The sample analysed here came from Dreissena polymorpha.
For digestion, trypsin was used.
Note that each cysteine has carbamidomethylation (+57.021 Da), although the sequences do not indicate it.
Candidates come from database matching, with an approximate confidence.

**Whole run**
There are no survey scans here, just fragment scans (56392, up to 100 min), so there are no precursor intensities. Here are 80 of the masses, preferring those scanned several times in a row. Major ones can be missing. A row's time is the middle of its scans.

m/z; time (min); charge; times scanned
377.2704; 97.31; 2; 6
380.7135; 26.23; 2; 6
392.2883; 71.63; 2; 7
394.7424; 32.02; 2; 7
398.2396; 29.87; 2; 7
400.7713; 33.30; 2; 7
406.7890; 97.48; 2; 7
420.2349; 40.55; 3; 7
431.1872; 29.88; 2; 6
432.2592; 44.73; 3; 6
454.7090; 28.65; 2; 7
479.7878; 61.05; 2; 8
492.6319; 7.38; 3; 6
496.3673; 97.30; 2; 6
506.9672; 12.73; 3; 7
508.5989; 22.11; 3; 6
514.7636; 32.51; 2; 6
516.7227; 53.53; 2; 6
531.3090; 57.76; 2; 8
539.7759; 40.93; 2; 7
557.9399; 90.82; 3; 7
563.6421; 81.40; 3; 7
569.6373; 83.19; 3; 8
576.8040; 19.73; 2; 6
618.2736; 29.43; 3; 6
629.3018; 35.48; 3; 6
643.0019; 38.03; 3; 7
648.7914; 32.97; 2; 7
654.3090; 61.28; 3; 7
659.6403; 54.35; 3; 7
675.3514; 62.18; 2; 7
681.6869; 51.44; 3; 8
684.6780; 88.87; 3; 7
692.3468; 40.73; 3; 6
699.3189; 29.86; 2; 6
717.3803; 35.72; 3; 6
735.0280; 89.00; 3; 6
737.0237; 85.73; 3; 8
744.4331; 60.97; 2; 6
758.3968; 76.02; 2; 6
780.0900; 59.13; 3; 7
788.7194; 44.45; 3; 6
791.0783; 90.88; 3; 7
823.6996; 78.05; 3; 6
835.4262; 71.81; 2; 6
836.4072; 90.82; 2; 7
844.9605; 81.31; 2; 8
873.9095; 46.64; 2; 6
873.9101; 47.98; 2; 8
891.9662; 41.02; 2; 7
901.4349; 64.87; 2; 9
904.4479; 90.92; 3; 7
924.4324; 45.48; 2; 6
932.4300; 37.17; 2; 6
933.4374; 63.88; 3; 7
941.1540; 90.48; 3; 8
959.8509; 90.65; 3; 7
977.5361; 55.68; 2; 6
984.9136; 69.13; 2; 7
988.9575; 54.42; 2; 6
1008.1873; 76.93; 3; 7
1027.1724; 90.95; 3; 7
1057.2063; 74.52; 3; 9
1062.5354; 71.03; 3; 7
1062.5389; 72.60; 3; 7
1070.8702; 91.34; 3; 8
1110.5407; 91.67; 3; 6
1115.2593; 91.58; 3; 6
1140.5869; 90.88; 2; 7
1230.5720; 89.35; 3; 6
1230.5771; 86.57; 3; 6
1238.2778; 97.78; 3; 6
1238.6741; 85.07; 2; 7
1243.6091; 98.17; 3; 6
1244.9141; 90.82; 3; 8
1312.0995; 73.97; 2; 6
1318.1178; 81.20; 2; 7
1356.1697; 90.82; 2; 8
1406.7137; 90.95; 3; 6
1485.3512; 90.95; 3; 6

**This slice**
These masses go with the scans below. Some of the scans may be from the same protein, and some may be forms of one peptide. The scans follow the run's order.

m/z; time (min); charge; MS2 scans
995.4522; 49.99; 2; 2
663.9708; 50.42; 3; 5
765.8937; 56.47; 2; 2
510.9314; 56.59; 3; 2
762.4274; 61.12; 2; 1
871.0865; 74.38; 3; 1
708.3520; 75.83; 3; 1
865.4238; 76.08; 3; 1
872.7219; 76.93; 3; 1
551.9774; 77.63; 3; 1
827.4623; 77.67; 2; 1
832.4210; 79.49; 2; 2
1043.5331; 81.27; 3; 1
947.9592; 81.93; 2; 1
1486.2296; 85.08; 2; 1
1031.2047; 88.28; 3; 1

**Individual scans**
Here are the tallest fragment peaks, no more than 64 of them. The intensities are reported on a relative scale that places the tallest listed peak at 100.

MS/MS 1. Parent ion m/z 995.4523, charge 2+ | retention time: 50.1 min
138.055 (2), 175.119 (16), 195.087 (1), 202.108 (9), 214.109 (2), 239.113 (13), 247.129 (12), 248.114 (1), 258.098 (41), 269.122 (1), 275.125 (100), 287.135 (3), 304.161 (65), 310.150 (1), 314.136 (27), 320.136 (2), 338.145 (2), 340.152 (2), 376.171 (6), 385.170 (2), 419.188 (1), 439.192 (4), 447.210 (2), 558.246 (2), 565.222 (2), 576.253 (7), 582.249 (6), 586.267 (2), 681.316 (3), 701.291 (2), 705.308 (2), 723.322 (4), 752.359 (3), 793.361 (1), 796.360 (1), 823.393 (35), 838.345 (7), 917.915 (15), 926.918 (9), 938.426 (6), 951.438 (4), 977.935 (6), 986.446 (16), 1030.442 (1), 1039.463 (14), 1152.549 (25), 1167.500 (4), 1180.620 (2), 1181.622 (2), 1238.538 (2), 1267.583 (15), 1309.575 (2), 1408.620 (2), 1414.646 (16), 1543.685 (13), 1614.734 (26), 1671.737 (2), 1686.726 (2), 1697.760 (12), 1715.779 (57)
Best match: HHTAEFDITDAAVYDER (confidence 99%)
From: Transglutaminase-like domain-containing protein (DPMN_169876, A0A9D4DXB5)
Annotation: 275.125: b2, 304.161: y2, 1715.779: y15, 823.393: y7, 1614.734: y14, 1152.549: y10, 1414.646: y12, 986.446: precursor-H2O(2+), 175.119: y1, 917.915: y16-H2O(2+), 1267.583: y11, 1039.463: y9, 239.113: int HT, 1543.685: y13, 1697.760: y15-H2O, 247.129: a2, 926.918: y16(2+), 838.345: b7, 576.253: b5, 938.426: y8, 582.249: y4, 376.171: b3, 439.192: int HTAE, 951.438: b8, 1167.500: b10, 723.322: b6, 681.316: y5, 287.135: y2-NH3, 752.359: y6, 1686.726: b15, 558.246: b5-H2O, 447.210: b4, 1238.538: b11, 705.308: b6-H2O, 565.222: y4-NH3, 1309.575: b12, 419.188: y3, 310.150: int HTA

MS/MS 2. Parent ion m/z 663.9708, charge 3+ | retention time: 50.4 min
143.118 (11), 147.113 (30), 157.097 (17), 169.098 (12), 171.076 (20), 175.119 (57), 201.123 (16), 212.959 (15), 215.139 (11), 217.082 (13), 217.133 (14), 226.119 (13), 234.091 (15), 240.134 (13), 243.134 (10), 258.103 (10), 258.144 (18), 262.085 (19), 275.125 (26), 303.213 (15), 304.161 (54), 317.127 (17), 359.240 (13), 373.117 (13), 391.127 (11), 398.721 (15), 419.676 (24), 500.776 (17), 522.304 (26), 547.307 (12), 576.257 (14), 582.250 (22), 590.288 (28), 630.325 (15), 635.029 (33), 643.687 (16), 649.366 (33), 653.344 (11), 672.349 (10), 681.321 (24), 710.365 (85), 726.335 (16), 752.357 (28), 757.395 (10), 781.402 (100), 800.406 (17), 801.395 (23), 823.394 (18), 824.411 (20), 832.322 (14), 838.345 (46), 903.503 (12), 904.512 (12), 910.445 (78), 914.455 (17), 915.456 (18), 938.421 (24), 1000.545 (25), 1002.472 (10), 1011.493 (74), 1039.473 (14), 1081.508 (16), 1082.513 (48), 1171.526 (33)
The same neutral mass as scan 1, at another charge and at about the same time. The peaks in common include that scan's y1, y2, y4, y5, y6, y7, y8 and y9.
Best match: HHTAEFDITDAAVYDER (confidence 99%)
From: Transglutaminase-like domain-containing protein (DPMN_169876, A0A9D4DXB5)
Annotation: 175.119: y1, 304.161: y2, 838.345: b7, 752.357: y6, 275.125: b2, 681.321: y5, 938.421: y8, 419.676: b7(2+), 582.250: y4, 823.394: y7, 576.257: b5, 1039.473: y9

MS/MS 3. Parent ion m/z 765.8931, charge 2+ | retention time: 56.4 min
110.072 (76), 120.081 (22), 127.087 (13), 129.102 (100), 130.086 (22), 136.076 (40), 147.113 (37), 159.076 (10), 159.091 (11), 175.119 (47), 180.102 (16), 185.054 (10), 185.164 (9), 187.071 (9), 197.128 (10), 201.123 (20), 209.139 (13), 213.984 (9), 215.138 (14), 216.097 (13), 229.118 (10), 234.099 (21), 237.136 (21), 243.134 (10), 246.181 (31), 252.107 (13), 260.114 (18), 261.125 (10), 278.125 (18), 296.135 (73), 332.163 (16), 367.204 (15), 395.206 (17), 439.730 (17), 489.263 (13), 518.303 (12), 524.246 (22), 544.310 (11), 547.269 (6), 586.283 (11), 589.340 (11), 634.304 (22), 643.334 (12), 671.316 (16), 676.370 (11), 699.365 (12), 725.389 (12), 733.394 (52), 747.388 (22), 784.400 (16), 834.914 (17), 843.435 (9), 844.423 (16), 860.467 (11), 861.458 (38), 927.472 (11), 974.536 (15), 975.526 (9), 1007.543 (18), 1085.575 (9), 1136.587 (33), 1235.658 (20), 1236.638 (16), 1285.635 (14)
Best match: GTHVEFILSADDVK (confidence 99%)
From: Transglutaminase-like domain-containing protein (DPMN_169876, A0A9D4DXB5)
Annotation: 129.102: y1-H2O, 110.072: imm. H, 296.135: b3, 147.113: y1, 1136.587: y10, 246.181: y2, 120.081: imm. F, 747.388: y7, 634.304: y6, 524.246: b5, 130.086: y1-NH3, 1235.658: y11, 278.125: b3-H2O, 1007.543: y9, 395.206: b4, 784.400: b7, 671.316: b6, 860.467: y8, 159.076: b2, 547.269: y5

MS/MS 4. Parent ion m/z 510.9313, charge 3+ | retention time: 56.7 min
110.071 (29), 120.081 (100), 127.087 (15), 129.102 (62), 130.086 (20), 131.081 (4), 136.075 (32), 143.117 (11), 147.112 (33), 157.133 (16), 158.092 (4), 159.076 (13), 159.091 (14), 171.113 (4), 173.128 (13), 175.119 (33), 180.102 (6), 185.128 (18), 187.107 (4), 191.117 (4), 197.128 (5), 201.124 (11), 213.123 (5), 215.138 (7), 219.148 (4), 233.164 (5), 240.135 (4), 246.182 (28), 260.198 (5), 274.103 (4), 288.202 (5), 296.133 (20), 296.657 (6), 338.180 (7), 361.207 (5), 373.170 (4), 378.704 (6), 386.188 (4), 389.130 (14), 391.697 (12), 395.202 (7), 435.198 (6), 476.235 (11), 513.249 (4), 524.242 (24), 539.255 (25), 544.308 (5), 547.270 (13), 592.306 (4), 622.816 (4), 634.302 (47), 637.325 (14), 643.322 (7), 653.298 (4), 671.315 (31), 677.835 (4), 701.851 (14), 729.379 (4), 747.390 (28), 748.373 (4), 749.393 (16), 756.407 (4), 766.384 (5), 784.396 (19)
Same neutral mass as scan 3, in a different charge state and at about the same time. Shared peaks include that scan's b5, b6, b7, y1, y2, y5, y6 and y7.
Best match: GTHVEFILSADDVK (confidence 99%)
From: Transglutaminase-like domain-containing protein (DPMN_169876, A0A9D4DXB5)
Annotation: 120.081: imm. F, 129.102: y1-H2O, 634.302: y6, 147.112: y1, 671.315: b6, 110.071: imm. H, 246.182: y2, 747.390: y7, 524.242: b5, 130.086: y1-NH3, 296.133: b3, 784.396: b7, 389.130: int SADD, 173.128: int LS-CO, 547.270: y5, 159.076: b2, 476.235: y4, 201.124: int LS, 643.322: a6, 338.180: int THV, 395.202: b4, 766.384: b7-H2O, 361.207: y3, 274.103: int SAD, 131.081: a2, 729.379: y7-H2O, 653.298: b6-H2O

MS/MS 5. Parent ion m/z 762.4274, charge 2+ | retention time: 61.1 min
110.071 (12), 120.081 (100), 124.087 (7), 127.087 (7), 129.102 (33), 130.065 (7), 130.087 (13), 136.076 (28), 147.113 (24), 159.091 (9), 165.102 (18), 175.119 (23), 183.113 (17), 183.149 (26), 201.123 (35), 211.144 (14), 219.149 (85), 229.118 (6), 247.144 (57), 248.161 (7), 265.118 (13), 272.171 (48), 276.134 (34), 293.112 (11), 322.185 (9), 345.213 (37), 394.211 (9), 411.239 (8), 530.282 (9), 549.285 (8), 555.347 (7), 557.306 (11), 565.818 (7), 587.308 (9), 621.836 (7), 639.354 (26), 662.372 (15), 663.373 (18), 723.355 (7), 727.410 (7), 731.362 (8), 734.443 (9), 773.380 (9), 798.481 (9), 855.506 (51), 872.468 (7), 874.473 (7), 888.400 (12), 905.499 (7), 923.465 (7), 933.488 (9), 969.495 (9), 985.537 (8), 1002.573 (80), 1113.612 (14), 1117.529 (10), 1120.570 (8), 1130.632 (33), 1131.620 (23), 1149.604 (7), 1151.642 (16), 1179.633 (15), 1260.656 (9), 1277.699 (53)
Best match: FVFQFGSRPLPTK (confidence 90%)
From: Transglutaminase-like domain-containing protein (DPMN_169876, A0A9D4DXB5)
Annotation: 120.081: imm. F, 219.149: a2, 1002.573: y9, 247.144: b2, 1277.699: y11, 855.506: y8, 345.213: y3, 276.134: int FQ, 129.102: y1-H2O, 1130.632: y10, 639.354: y11(2+), 183.149: int PL-CO, 147.113: y1, 1151.642: a10, 1179.633: b10, 211.144: int PL, 1113.612: y10-NH3, 130.087: y1-NH3, 557.306: y10-NH3(2+), 969.495: b8, 394.211: b3, 798.481: y7, 985.537: y9-NH3, 565.818: y10(2+), 555.347: y5, 248.161: y2

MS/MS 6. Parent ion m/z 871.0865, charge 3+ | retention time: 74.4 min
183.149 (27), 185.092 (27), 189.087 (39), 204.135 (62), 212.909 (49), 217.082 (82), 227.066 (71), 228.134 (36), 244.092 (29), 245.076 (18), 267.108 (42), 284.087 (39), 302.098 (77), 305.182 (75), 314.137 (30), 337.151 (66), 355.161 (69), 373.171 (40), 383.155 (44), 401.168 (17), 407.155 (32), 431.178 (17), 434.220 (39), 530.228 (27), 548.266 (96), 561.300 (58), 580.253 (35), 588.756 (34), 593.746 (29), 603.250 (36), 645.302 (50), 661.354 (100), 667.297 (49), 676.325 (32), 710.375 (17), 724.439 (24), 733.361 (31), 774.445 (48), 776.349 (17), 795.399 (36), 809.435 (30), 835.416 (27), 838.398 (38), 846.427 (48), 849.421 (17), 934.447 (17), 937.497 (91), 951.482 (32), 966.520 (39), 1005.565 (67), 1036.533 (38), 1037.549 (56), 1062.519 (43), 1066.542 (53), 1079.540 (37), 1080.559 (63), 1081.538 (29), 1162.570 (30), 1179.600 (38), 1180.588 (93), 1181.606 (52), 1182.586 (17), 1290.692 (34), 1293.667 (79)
Best match: EDGVFM(ox)KDEHLLNEYILNETGK with an M+1 precursor (confidence 98%)
From: Transglutaminase-like domain-containing protein (DPMN_169876, A0A9D4DXB5)
Annotation: 661.354: y6, 548.266: y5, 1180.588: y10, 937.497: y8, 217.082: a2, 1293.667: y11, 302.098: b3, 305.182: y3, 227.066: b2-H2O, 204.135: y2, 1066.542: y9, 774.445: y7, 383.155: b4-H2O, 267.108: int EH, 373.171: a4, 434.220: y4, 284.087: b3-H2O, 228.134: int LN, 407.155: int NEY, 1162.570: y10-H2O, 593.746: b10-H2O(2+), 244.092: int NE, 530.228: b5-H2O, 245.076: b2, 401.168: b4, 849.421: precursor-CH4SO(3+)

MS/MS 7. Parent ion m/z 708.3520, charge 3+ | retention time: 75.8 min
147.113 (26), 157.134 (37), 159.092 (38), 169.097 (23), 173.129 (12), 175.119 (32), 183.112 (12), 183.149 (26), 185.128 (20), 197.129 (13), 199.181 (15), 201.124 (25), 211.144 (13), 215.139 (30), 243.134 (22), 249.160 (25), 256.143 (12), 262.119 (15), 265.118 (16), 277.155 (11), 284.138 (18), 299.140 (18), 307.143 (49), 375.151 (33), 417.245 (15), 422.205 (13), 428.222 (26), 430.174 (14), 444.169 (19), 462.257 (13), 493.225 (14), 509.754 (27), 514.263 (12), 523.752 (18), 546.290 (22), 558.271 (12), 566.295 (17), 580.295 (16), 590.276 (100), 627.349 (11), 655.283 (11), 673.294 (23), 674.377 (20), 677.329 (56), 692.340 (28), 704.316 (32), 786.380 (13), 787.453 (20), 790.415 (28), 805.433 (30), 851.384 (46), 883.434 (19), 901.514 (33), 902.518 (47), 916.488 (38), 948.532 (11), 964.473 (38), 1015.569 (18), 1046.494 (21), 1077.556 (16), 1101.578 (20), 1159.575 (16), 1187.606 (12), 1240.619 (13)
Best match: YEHKDPIYILFNPWCK (confidence 99%)
From: Transglutaminase-like domain-containing protein (DPMN_169876, A0A9D4DXB5)
Annotation: 590.276: y4, 307.143: y2, 851.384: y6, 159.092: imm. W, 964.473: y7, 704.316: y5, 147.113: y1, 673.294: b5, 1046.494: b8, 444.169: int PWC, 883.434: b7, 523.752: b8(2+), 265.118: a2, 1159.575: b9, 580.295: b9(2+), 1077.556: y8, 430.174: b3, 493.225: y3, 1240.619: y9, 558.271: b4, 655.283: b5-H2O

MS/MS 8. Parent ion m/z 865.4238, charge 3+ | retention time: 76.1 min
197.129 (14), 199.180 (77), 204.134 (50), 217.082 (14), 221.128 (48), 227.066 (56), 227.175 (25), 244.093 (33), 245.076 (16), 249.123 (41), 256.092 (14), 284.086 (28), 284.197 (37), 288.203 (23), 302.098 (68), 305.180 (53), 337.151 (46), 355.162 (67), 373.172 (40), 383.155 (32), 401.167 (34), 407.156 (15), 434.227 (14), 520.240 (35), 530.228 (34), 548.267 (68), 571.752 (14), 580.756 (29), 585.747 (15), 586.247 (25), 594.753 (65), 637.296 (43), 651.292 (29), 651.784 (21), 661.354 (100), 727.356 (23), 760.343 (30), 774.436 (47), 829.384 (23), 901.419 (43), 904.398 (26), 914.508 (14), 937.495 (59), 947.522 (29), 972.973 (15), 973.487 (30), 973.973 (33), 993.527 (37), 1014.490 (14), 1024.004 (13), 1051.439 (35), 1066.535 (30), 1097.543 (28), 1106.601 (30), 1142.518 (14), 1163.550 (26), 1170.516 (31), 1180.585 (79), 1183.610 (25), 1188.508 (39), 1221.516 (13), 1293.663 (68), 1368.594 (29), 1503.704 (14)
Best match: EDGVFMKDEHLLNEYILNETGK (confidence 99%)
From: Transglutaminase-like domain-containing protein (DPMN_169876, A0A9D4DXB5)
Annotation: 661.354: y6, 1180.585: y10, 199.180: int LL-CO, 548.267: y5, 302.098: b3, 1293.663: y11, 594.753: b10(2+), 937.495: y8, 227.066: b2-H2O, 305.180: y3, 204.134: y2, 774.436: y7, 373.172: a4, 1188.508: b10, 520.240: int LNEY, 1051.439: b9, 401.167: b4, 530.228: b5-H2O, 244.093: int NE, 383.155: b4-H2O, 1066.535: y9, 651.292: b11(2+), 1097.543: y18(2+), 284.086: b3-H2O, 1163.550: y10-NH3, 904.398: b8-H2O, 586.247: b10-NH3(2+), 227.175: int LL, 829.384: b14(2+), 245.076: b2, 407.156: int NEY, 585.747: b10-H2O(2+), 434.227: y4, 217.082: a2, 1024.004: b17(2+)

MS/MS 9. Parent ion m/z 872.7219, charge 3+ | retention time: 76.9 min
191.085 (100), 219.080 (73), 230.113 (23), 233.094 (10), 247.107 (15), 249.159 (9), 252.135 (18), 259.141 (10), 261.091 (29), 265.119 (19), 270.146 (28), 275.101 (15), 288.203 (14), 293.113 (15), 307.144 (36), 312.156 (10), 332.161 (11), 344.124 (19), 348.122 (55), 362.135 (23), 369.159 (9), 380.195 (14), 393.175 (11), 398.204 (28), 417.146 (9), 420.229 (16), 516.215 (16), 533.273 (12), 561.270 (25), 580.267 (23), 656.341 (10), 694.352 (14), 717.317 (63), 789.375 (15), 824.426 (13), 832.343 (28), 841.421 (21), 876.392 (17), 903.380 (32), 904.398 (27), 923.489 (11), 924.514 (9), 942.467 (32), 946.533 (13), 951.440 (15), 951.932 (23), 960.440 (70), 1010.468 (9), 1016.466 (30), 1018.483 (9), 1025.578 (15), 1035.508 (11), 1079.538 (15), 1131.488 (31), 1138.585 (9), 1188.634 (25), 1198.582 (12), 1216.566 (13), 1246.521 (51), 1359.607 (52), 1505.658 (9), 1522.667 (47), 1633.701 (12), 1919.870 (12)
Best match: SMEYSVPATQYLDDLADHCLCK (confidence 99%)
From: a variant or close relative of Transglutaminase-like domain-containing protein (DPMN_169876, A0A9D4DXB5)
Annotation: 191.085: a2, 219.080: b2, 960.440: y16(2+), 717.317: y5, 348.122: b3, 1359.607: y11, 1246.521: y10, 1522.667: y12, 307.144: y2, 903.380: y7, 1131.488: y9, 1016.466: y8, 261.091: int ME, 398.204: int PATQ, 832.343: y6, 270.146: int PAT, 561.270: int PATQY, 580.267: y4, 230.113: int TQ, 951.932: y16-NH3(2+), 265.119: int EY-CO, 252.135: int PAT-H2O, 876.392: y14(2+), 420.229: y3, 275.101: int EY-H2O, 293.113: int EY, 951.440: y16-H2O(2+), 1633.701: y13-NH3, 1919.870: y16, 393.175: int TQY, 233.094: int ME-CO, 1505.658: y12-NH3

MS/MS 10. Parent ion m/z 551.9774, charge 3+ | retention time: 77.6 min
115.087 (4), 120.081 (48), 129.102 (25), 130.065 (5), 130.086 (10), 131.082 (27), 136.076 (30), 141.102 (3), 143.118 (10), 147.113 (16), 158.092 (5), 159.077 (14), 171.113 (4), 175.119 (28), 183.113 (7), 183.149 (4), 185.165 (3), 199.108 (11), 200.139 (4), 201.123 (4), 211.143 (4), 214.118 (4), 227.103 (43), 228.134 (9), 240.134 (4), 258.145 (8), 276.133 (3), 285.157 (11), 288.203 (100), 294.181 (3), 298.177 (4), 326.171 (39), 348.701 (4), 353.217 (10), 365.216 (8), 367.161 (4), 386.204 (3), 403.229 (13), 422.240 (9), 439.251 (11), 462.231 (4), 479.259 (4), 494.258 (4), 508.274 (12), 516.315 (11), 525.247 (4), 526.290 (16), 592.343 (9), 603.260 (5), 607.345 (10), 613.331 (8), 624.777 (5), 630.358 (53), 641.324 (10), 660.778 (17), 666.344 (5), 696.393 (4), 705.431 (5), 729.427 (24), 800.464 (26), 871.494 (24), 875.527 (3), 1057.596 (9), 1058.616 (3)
Best match: SAPEVLSVAAVNLDIR (confidence 99%)
From: Transglutaminase-like domain-containing protein (DPMN_169876, A0A9D4DXB5)
Annotation: 288.203: y2, 630.358: y5, 227.103: int PE, 326.171: int PEV, 175.119: y1, 131.082: a2, 800.464: y7, 729.427: y6, 871.494: y8, 526.290: int PEVLS, 159.077: b2, 403.229: y3, 516.315: y4, 285.157: int AVN, 199.108: int PE-CO, 143.118: int VA-CO, 1057.596: y10, 228.134: a3, 613.331: y5-NH3, 258.145: int SVA, 365.216: y6(2+), 183.113: int LS-H2O, 158.092: y1-NH3, 666.344: b7-H2O, 201.123: int LS, 240.134: int SVA-H2O, 214.118: int VN, 171.113: int VA, 367.161: b4-H2O, 386.204: y3-NH3

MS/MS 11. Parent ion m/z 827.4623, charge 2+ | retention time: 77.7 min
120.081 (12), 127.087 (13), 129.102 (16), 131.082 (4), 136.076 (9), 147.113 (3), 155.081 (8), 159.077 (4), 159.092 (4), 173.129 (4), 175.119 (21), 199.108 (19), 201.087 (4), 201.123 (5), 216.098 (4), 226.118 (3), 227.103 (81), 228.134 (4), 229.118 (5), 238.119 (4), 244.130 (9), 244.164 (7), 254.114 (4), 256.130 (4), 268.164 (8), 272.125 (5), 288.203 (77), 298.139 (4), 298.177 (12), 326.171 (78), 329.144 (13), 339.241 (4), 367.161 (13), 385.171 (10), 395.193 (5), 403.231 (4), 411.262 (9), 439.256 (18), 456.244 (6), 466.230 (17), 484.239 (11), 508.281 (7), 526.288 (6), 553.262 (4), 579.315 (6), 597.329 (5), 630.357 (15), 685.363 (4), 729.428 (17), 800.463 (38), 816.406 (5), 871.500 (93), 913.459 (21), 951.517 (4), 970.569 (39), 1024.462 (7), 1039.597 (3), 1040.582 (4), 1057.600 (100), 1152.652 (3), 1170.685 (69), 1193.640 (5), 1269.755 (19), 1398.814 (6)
The same neutral mass as scan 10, in a different charge state and at about the same time. Shared peaks include scan 10's y1, y2, y3, y5, y6, y7, y8 and y10.
Best match: SAPEVLSVAAVNLDIR (confidence 99%)
From: Transglutaminase-like domain-containing protein (DPMN_169876, A0A9D4DXB5)
Annotation: 1057.600: y10, 871.500: y8, 227.103: int PE, 326.171: int PEV, 288.203: y2, 1170.685: y11, 970.569: y9, 800.463: y7, 175.119: y1, 199.108: int PE-CO, 1269.755: y12, 439.256: int PEVL, 466.230: b5-H2O, 729.428: y6, 630.357: y5, 367.161: b4-H2O, 484.239: b5, 385.171: b4, 579.315: b6-H2O, 456.244: a5, 526.288: int PEVLS, 201.123: int LS, 229.118: int EV, 597.329: b6, 256.130: b3, 298.139: int APE, 173.129: int LS-CO, 403.231: y3, 228.134: a3, 238.119: b3-H2O, 131.082: a2, 159.077: b2, 1040.582: y10-NH3, 1039.597: y10-H2O

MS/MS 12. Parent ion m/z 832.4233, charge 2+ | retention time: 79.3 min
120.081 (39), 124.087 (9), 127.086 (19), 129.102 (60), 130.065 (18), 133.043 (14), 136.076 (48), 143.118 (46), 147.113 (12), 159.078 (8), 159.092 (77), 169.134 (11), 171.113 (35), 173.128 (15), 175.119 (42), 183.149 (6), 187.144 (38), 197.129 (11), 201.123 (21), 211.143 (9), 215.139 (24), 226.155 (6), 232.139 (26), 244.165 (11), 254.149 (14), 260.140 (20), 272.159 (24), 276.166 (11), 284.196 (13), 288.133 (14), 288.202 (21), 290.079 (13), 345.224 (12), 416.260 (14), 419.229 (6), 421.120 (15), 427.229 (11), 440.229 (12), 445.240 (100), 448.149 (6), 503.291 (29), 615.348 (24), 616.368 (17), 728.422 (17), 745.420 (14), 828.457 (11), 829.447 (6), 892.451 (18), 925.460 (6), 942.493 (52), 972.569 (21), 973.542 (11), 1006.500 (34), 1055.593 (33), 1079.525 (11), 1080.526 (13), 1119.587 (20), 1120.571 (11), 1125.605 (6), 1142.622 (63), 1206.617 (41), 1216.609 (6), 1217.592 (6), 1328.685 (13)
Best match: GLTWSLNM(ox)ELSALGR (confidence 45%); alternatively GLTWSINM(ox)ELSALGR (confidence 45%)
These differ only by I and L, which have the same mass.
From: Transglutaminase-like domain-containing protein (DPMN_169876, A0A9D4DXB5)
Annotation for the leading candidate: 159.092: imm. W, 1142.622: y11-CH4SO, 942.493: y9-CH4SO, 143.118: a2, 175.119: y1, 1206.617: y11, 171.113: b2, 1006.500: y9, 503.291: y5, 232.139: y2, 272.159: b3, 1119.587: y10, 892.451: y8, 616.368: y6, 416.260: y4, 254.149: b3-H2O, 745.420: y7, 440.229: b4-H2O, 345.224: y3, 828.457: y8-CH4SO, 244.165: a3

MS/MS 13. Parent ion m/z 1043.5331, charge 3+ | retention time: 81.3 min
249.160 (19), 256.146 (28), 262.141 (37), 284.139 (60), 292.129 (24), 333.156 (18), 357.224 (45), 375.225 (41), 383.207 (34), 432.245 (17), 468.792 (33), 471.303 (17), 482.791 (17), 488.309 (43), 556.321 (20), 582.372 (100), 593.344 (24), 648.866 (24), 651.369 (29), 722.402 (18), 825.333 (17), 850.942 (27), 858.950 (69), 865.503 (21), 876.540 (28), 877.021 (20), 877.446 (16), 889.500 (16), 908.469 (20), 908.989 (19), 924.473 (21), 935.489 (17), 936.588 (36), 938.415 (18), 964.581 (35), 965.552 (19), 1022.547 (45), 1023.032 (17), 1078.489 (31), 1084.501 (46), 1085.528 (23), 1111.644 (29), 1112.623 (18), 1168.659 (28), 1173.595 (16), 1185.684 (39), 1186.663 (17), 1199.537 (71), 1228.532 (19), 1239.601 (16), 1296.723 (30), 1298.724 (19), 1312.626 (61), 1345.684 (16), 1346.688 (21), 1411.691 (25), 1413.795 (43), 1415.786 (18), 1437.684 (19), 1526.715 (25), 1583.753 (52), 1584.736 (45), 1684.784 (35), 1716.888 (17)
Best match: RISPKPWVFGQFTGDVLDCCLYLLDK with an M+1 precursor (confidence 99%)
From: Transglutaminase-like domain-containing protein (DPMN_169876, A0A9D4DXB5)
Annotation: 582.372: b5, 1199.537: y9, 858.950: b15(2+), 1312.626: y10, 284.139: int PW, 1583.753: y13, 1084.501: y8, 1022.547: b18(2+), 357.224: b3, 488.309: y4, 375.225: y3, 262.141: y2, 964.581: b8, 1684.784: y14, 383.207: int PWV, 1296.723: b11, 1111.644: b9, 651.369: y5, 1168.659: b10, 256.146: int PW-CO, 1526.715: y12, 1411.691: y11, 648.866: b11(2+), 865.503: b7, 924.473: y7, 908.469: b16(2+), 556.321: b9(2+), 333.156: int FGQ, 722.402: b12(2+), 1716.888: b15, 482.791: b8(2+)

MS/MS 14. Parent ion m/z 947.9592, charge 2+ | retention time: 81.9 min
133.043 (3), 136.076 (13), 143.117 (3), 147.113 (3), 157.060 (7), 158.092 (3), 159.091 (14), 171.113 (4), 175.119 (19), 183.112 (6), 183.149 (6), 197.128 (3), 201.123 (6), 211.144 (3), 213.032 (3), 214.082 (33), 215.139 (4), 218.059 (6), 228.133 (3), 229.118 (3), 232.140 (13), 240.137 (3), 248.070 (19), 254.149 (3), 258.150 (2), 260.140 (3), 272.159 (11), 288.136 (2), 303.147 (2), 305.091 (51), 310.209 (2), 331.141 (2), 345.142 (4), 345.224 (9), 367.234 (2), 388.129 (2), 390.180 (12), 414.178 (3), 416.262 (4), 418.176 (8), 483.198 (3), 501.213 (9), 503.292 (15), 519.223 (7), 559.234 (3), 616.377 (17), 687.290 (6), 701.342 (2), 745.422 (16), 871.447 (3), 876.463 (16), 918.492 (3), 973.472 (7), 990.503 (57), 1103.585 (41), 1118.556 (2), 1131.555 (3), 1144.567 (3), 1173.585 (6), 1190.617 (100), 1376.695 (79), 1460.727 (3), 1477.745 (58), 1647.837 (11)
Best match: SCGLTWSINMELSALGR (confidence 99%)
From: Transglutaminase-like domain-containing protein (DPMN_169876, A0A9D4DXB5)
Annotation: 1190.617: y11, 1376.695: y12, 1477.745: y13, 990.503: y9, 305.091: b3, 1103.585: y10, 248.070: b2, 175.119: y1, 616.377: y6, 745.422: y7, 876.463: y8, 503.292: y5, 159.091: imm. W, 232.140: y2, 390.180: a4, 1647.837: y15, 272.159: int GLT, 501.213: b5-H2O, 345.224: y3, 418.176: b4, 973.472: y9-NH3, 519.223: b5, 218.059: int CG, 687.290: b6-H2O, 201.123: int SI, 1173.585: y11-NH3, 183.112: int SI-H2O, 215.139: int LT, 416.262: y4, 171.113: int GL, 1460.727: y13-NH3, 228.133: int IN, 143.117: int GL-CO, 197.128: int LT-H2O, 158.092: y1-NH3, 260.140: int TW-CO, 254.149: int GLT-H2O, 133.043: imm. C(cam), 288.136: int TW, 331.141: int CGL

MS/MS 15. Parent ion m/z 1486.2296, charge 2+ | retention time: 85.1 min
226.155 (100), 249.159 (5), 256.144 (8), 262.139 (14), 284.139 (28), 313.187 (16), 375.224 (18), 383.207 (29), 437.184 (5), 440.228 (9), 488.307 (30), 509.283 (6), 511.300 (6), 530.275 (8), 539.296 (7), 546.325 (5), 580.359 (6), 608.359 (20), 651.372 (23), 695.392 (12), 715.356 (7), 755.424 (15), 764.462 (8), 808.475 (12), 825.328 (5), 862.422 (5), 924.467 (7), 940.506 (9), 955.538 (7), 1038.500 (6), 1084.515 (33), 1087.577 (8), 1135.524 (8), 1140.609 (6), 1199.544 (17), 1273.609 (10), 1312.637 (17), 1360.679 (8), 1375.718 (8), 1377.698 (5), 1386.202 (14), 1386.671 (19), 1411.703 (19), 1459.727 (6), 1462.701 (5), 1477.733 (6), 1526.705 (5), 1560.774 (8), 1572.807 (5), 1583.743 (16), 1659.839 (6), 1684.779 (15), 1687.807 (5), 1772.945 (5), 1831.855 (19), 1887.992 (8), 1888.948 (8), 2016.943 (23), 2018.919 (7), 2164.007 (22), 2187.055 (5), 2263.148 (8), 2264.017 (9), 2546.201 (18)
Best match: ISPKPWVFGQFTGDVLDCCLYLLDK (confidence 90%)
From: Transglutaminase-like domain-containing protein (DPMN_169876, A0A9D4DXB5)
Annotation: 226.155: int PK, 1084.515: y8, 488.307: y4, 383.207: int PWV, 284.139: int PW, 651.372: y5, 2016.943: y17, 2164.007: y18, 608.359: int PKPWV, 1411.703: y11, 1831.855: y15, 2546.201: y21, 375.224: y3, 1312.637: y10, 1199.544: y9, 1583.743: y13, 313.187: int SPK, 755.424: int PKPWVF, 1684.779: y14, 262.139: y2, 1386.202: y23(2+), 808.475: b7, 1273.609: y21(2+), 256.144: int PW-CO, 764.462: y6, 1560.774: b14, 530.275: int PWVF, 715.356: int PWVFGQ, 955.538: b8, 511.300: int KPWV, 509.283: int PKPW, 1659.839: b15, 1477.733: precursor-NH3(2+), 1140.609: b10, 1526.705: y12, 1772.945: b16, 437.184: int CLY

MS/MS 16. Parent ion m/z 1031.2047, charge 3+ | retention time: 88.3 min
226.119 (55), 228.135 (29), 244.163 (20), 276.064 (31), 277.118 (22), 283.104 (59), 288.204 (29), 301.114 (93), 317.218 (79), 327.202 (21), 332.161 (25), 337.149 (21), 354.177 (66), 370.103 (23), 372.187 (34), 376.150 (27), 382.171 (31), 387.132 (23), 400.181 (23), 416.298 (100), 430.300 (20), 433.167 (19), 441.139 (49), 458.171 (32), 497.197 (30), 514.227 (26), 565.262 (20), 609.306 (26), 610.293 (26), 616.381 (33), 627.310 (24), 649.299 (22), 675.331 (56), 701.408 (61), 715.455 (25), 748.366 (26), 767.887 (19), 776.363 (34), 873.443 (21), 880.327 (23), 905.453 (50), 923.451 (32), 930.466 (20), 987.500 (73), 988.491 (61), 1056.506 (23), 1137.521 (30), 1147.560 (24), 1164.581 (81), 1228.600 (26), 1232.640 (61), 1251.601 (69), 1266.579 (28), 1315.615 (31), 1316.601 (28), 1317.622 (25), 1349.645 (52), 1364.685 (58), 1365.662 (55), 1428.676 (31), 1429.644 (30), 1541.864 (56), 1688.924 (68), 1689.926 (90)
Best match: EGNVNLPYDGPFVFAEVNADKVVWILGK with an M+1 precursor (confidence 90%)
From: a variant or close relative of Transglutaminase-like domain-containing protein (DPMN_169876, A0A9D4DXB5)
Annotation: 301.114: b3, 1689.926: y15 13C, 317.218: y3, 1688.924: y15, 1232.640: y22(2+), 283.104: b3-H2O, 1541.864: y14, 372.187: a4, 616.381: y5, 382.171: b4-H2O, 497.197: b5-NH3, 376.150: int PYD, 610.293: b6-NH3, 514.227: b5, 609.306: b6-H2O, 715.455: y6, 627.310: b6, 400.181: b4, 327.202: int VNL, 430.300: y4

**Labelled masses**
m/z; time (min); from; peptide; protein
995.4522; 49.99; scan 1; HHTAEFDITDAAVYDER; Transglutaminase-like domain-containing protein (A0A9D4DXB5)
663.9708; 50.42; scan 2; HHTAEFDITDAAVYDER; Transglutaminase-like domain-containing protein (A0A9D4DXB5)
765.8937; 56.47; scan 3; GTHVEFILSADDVK; Transglutaminase-like domain-containing protein (A0A9D4DXB5)
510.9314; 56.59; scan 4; GTHVEFILSADDVK; Transglutaminase-like domain-containing protein (A0A9D4DXB5)
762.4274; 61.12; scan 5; FVFQFGSRPLPTK; Transglutaminase-like domain-containing protein (A0A9D4DXB5)
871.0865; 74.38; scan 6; EDGVFM(ox)KDEHLLNEYILNETGK with an M+1 precursor; Transglutaminase-like domain-containing protein (A0A9D4DXB5)
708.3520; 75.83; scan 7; YEHKDPIYILFNPWCK; Transglutaminase-like domain-containing protein (A0A9D4DXB5)
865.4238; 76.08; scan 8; EDGVFMKDEHLLNEYILNETGK; Transglutaminase-like domain-containing protein (A0A9D4DXB5)
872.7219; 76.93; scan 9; SMEYSVPATQYLDDLADHCLCK; a variant or close relative of Transglutaminase-like domain-containing protein (A0A9D4DXB5)
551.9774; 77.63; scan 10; SAPEVLSVAAVNLDIR; Transglutaminase-like domain-containing protein (A0A9D4DXB5)
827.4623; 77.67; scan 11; SAPEVLSVAAVNLDIR; Transglutaminase-like domain-containing protein (A0A9D4DXB5)
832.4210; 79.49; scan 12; GLTWSLNM(ox)ELSALGR (I or L uncertain); Transglutaminase-like domain-containing protein (A0A9D4DXB5)
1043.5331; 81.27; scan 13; RISPKPWVFGQFTGDVLDCCLYLLDK with an M+1 precursor; Transglutaminase-like domain-containing protein (A0A9D4DXB5)
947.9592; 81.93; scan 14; SCGLTWSINMELSALGR; Transglutaminase-like domain-containing protein (A0A9D4DXB5)
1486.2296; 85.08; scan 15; ISPKPWVFGQFTGDVLDCCLYLLDK; Transglutaminase-like domain-containing protein (A0A9D4DXB5)
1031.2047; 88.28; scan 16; EGNVNLPYDGPFVFAEVNADKVVWILGK with an M+1 precursor; a variant or close relative of Transglutaminase-like domain-containing protein (A0A9D4DXB5)

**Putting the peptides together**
- Scans 1, 2, 3, 4, 5, 6, 7, 8, 9, 10, 11, 12, 13, 14, 15 and 16: 12 peptides of Transglutaminase-like domain-containing protein (DPMN_169876, A0A9D4DXB5) or of its close relatives.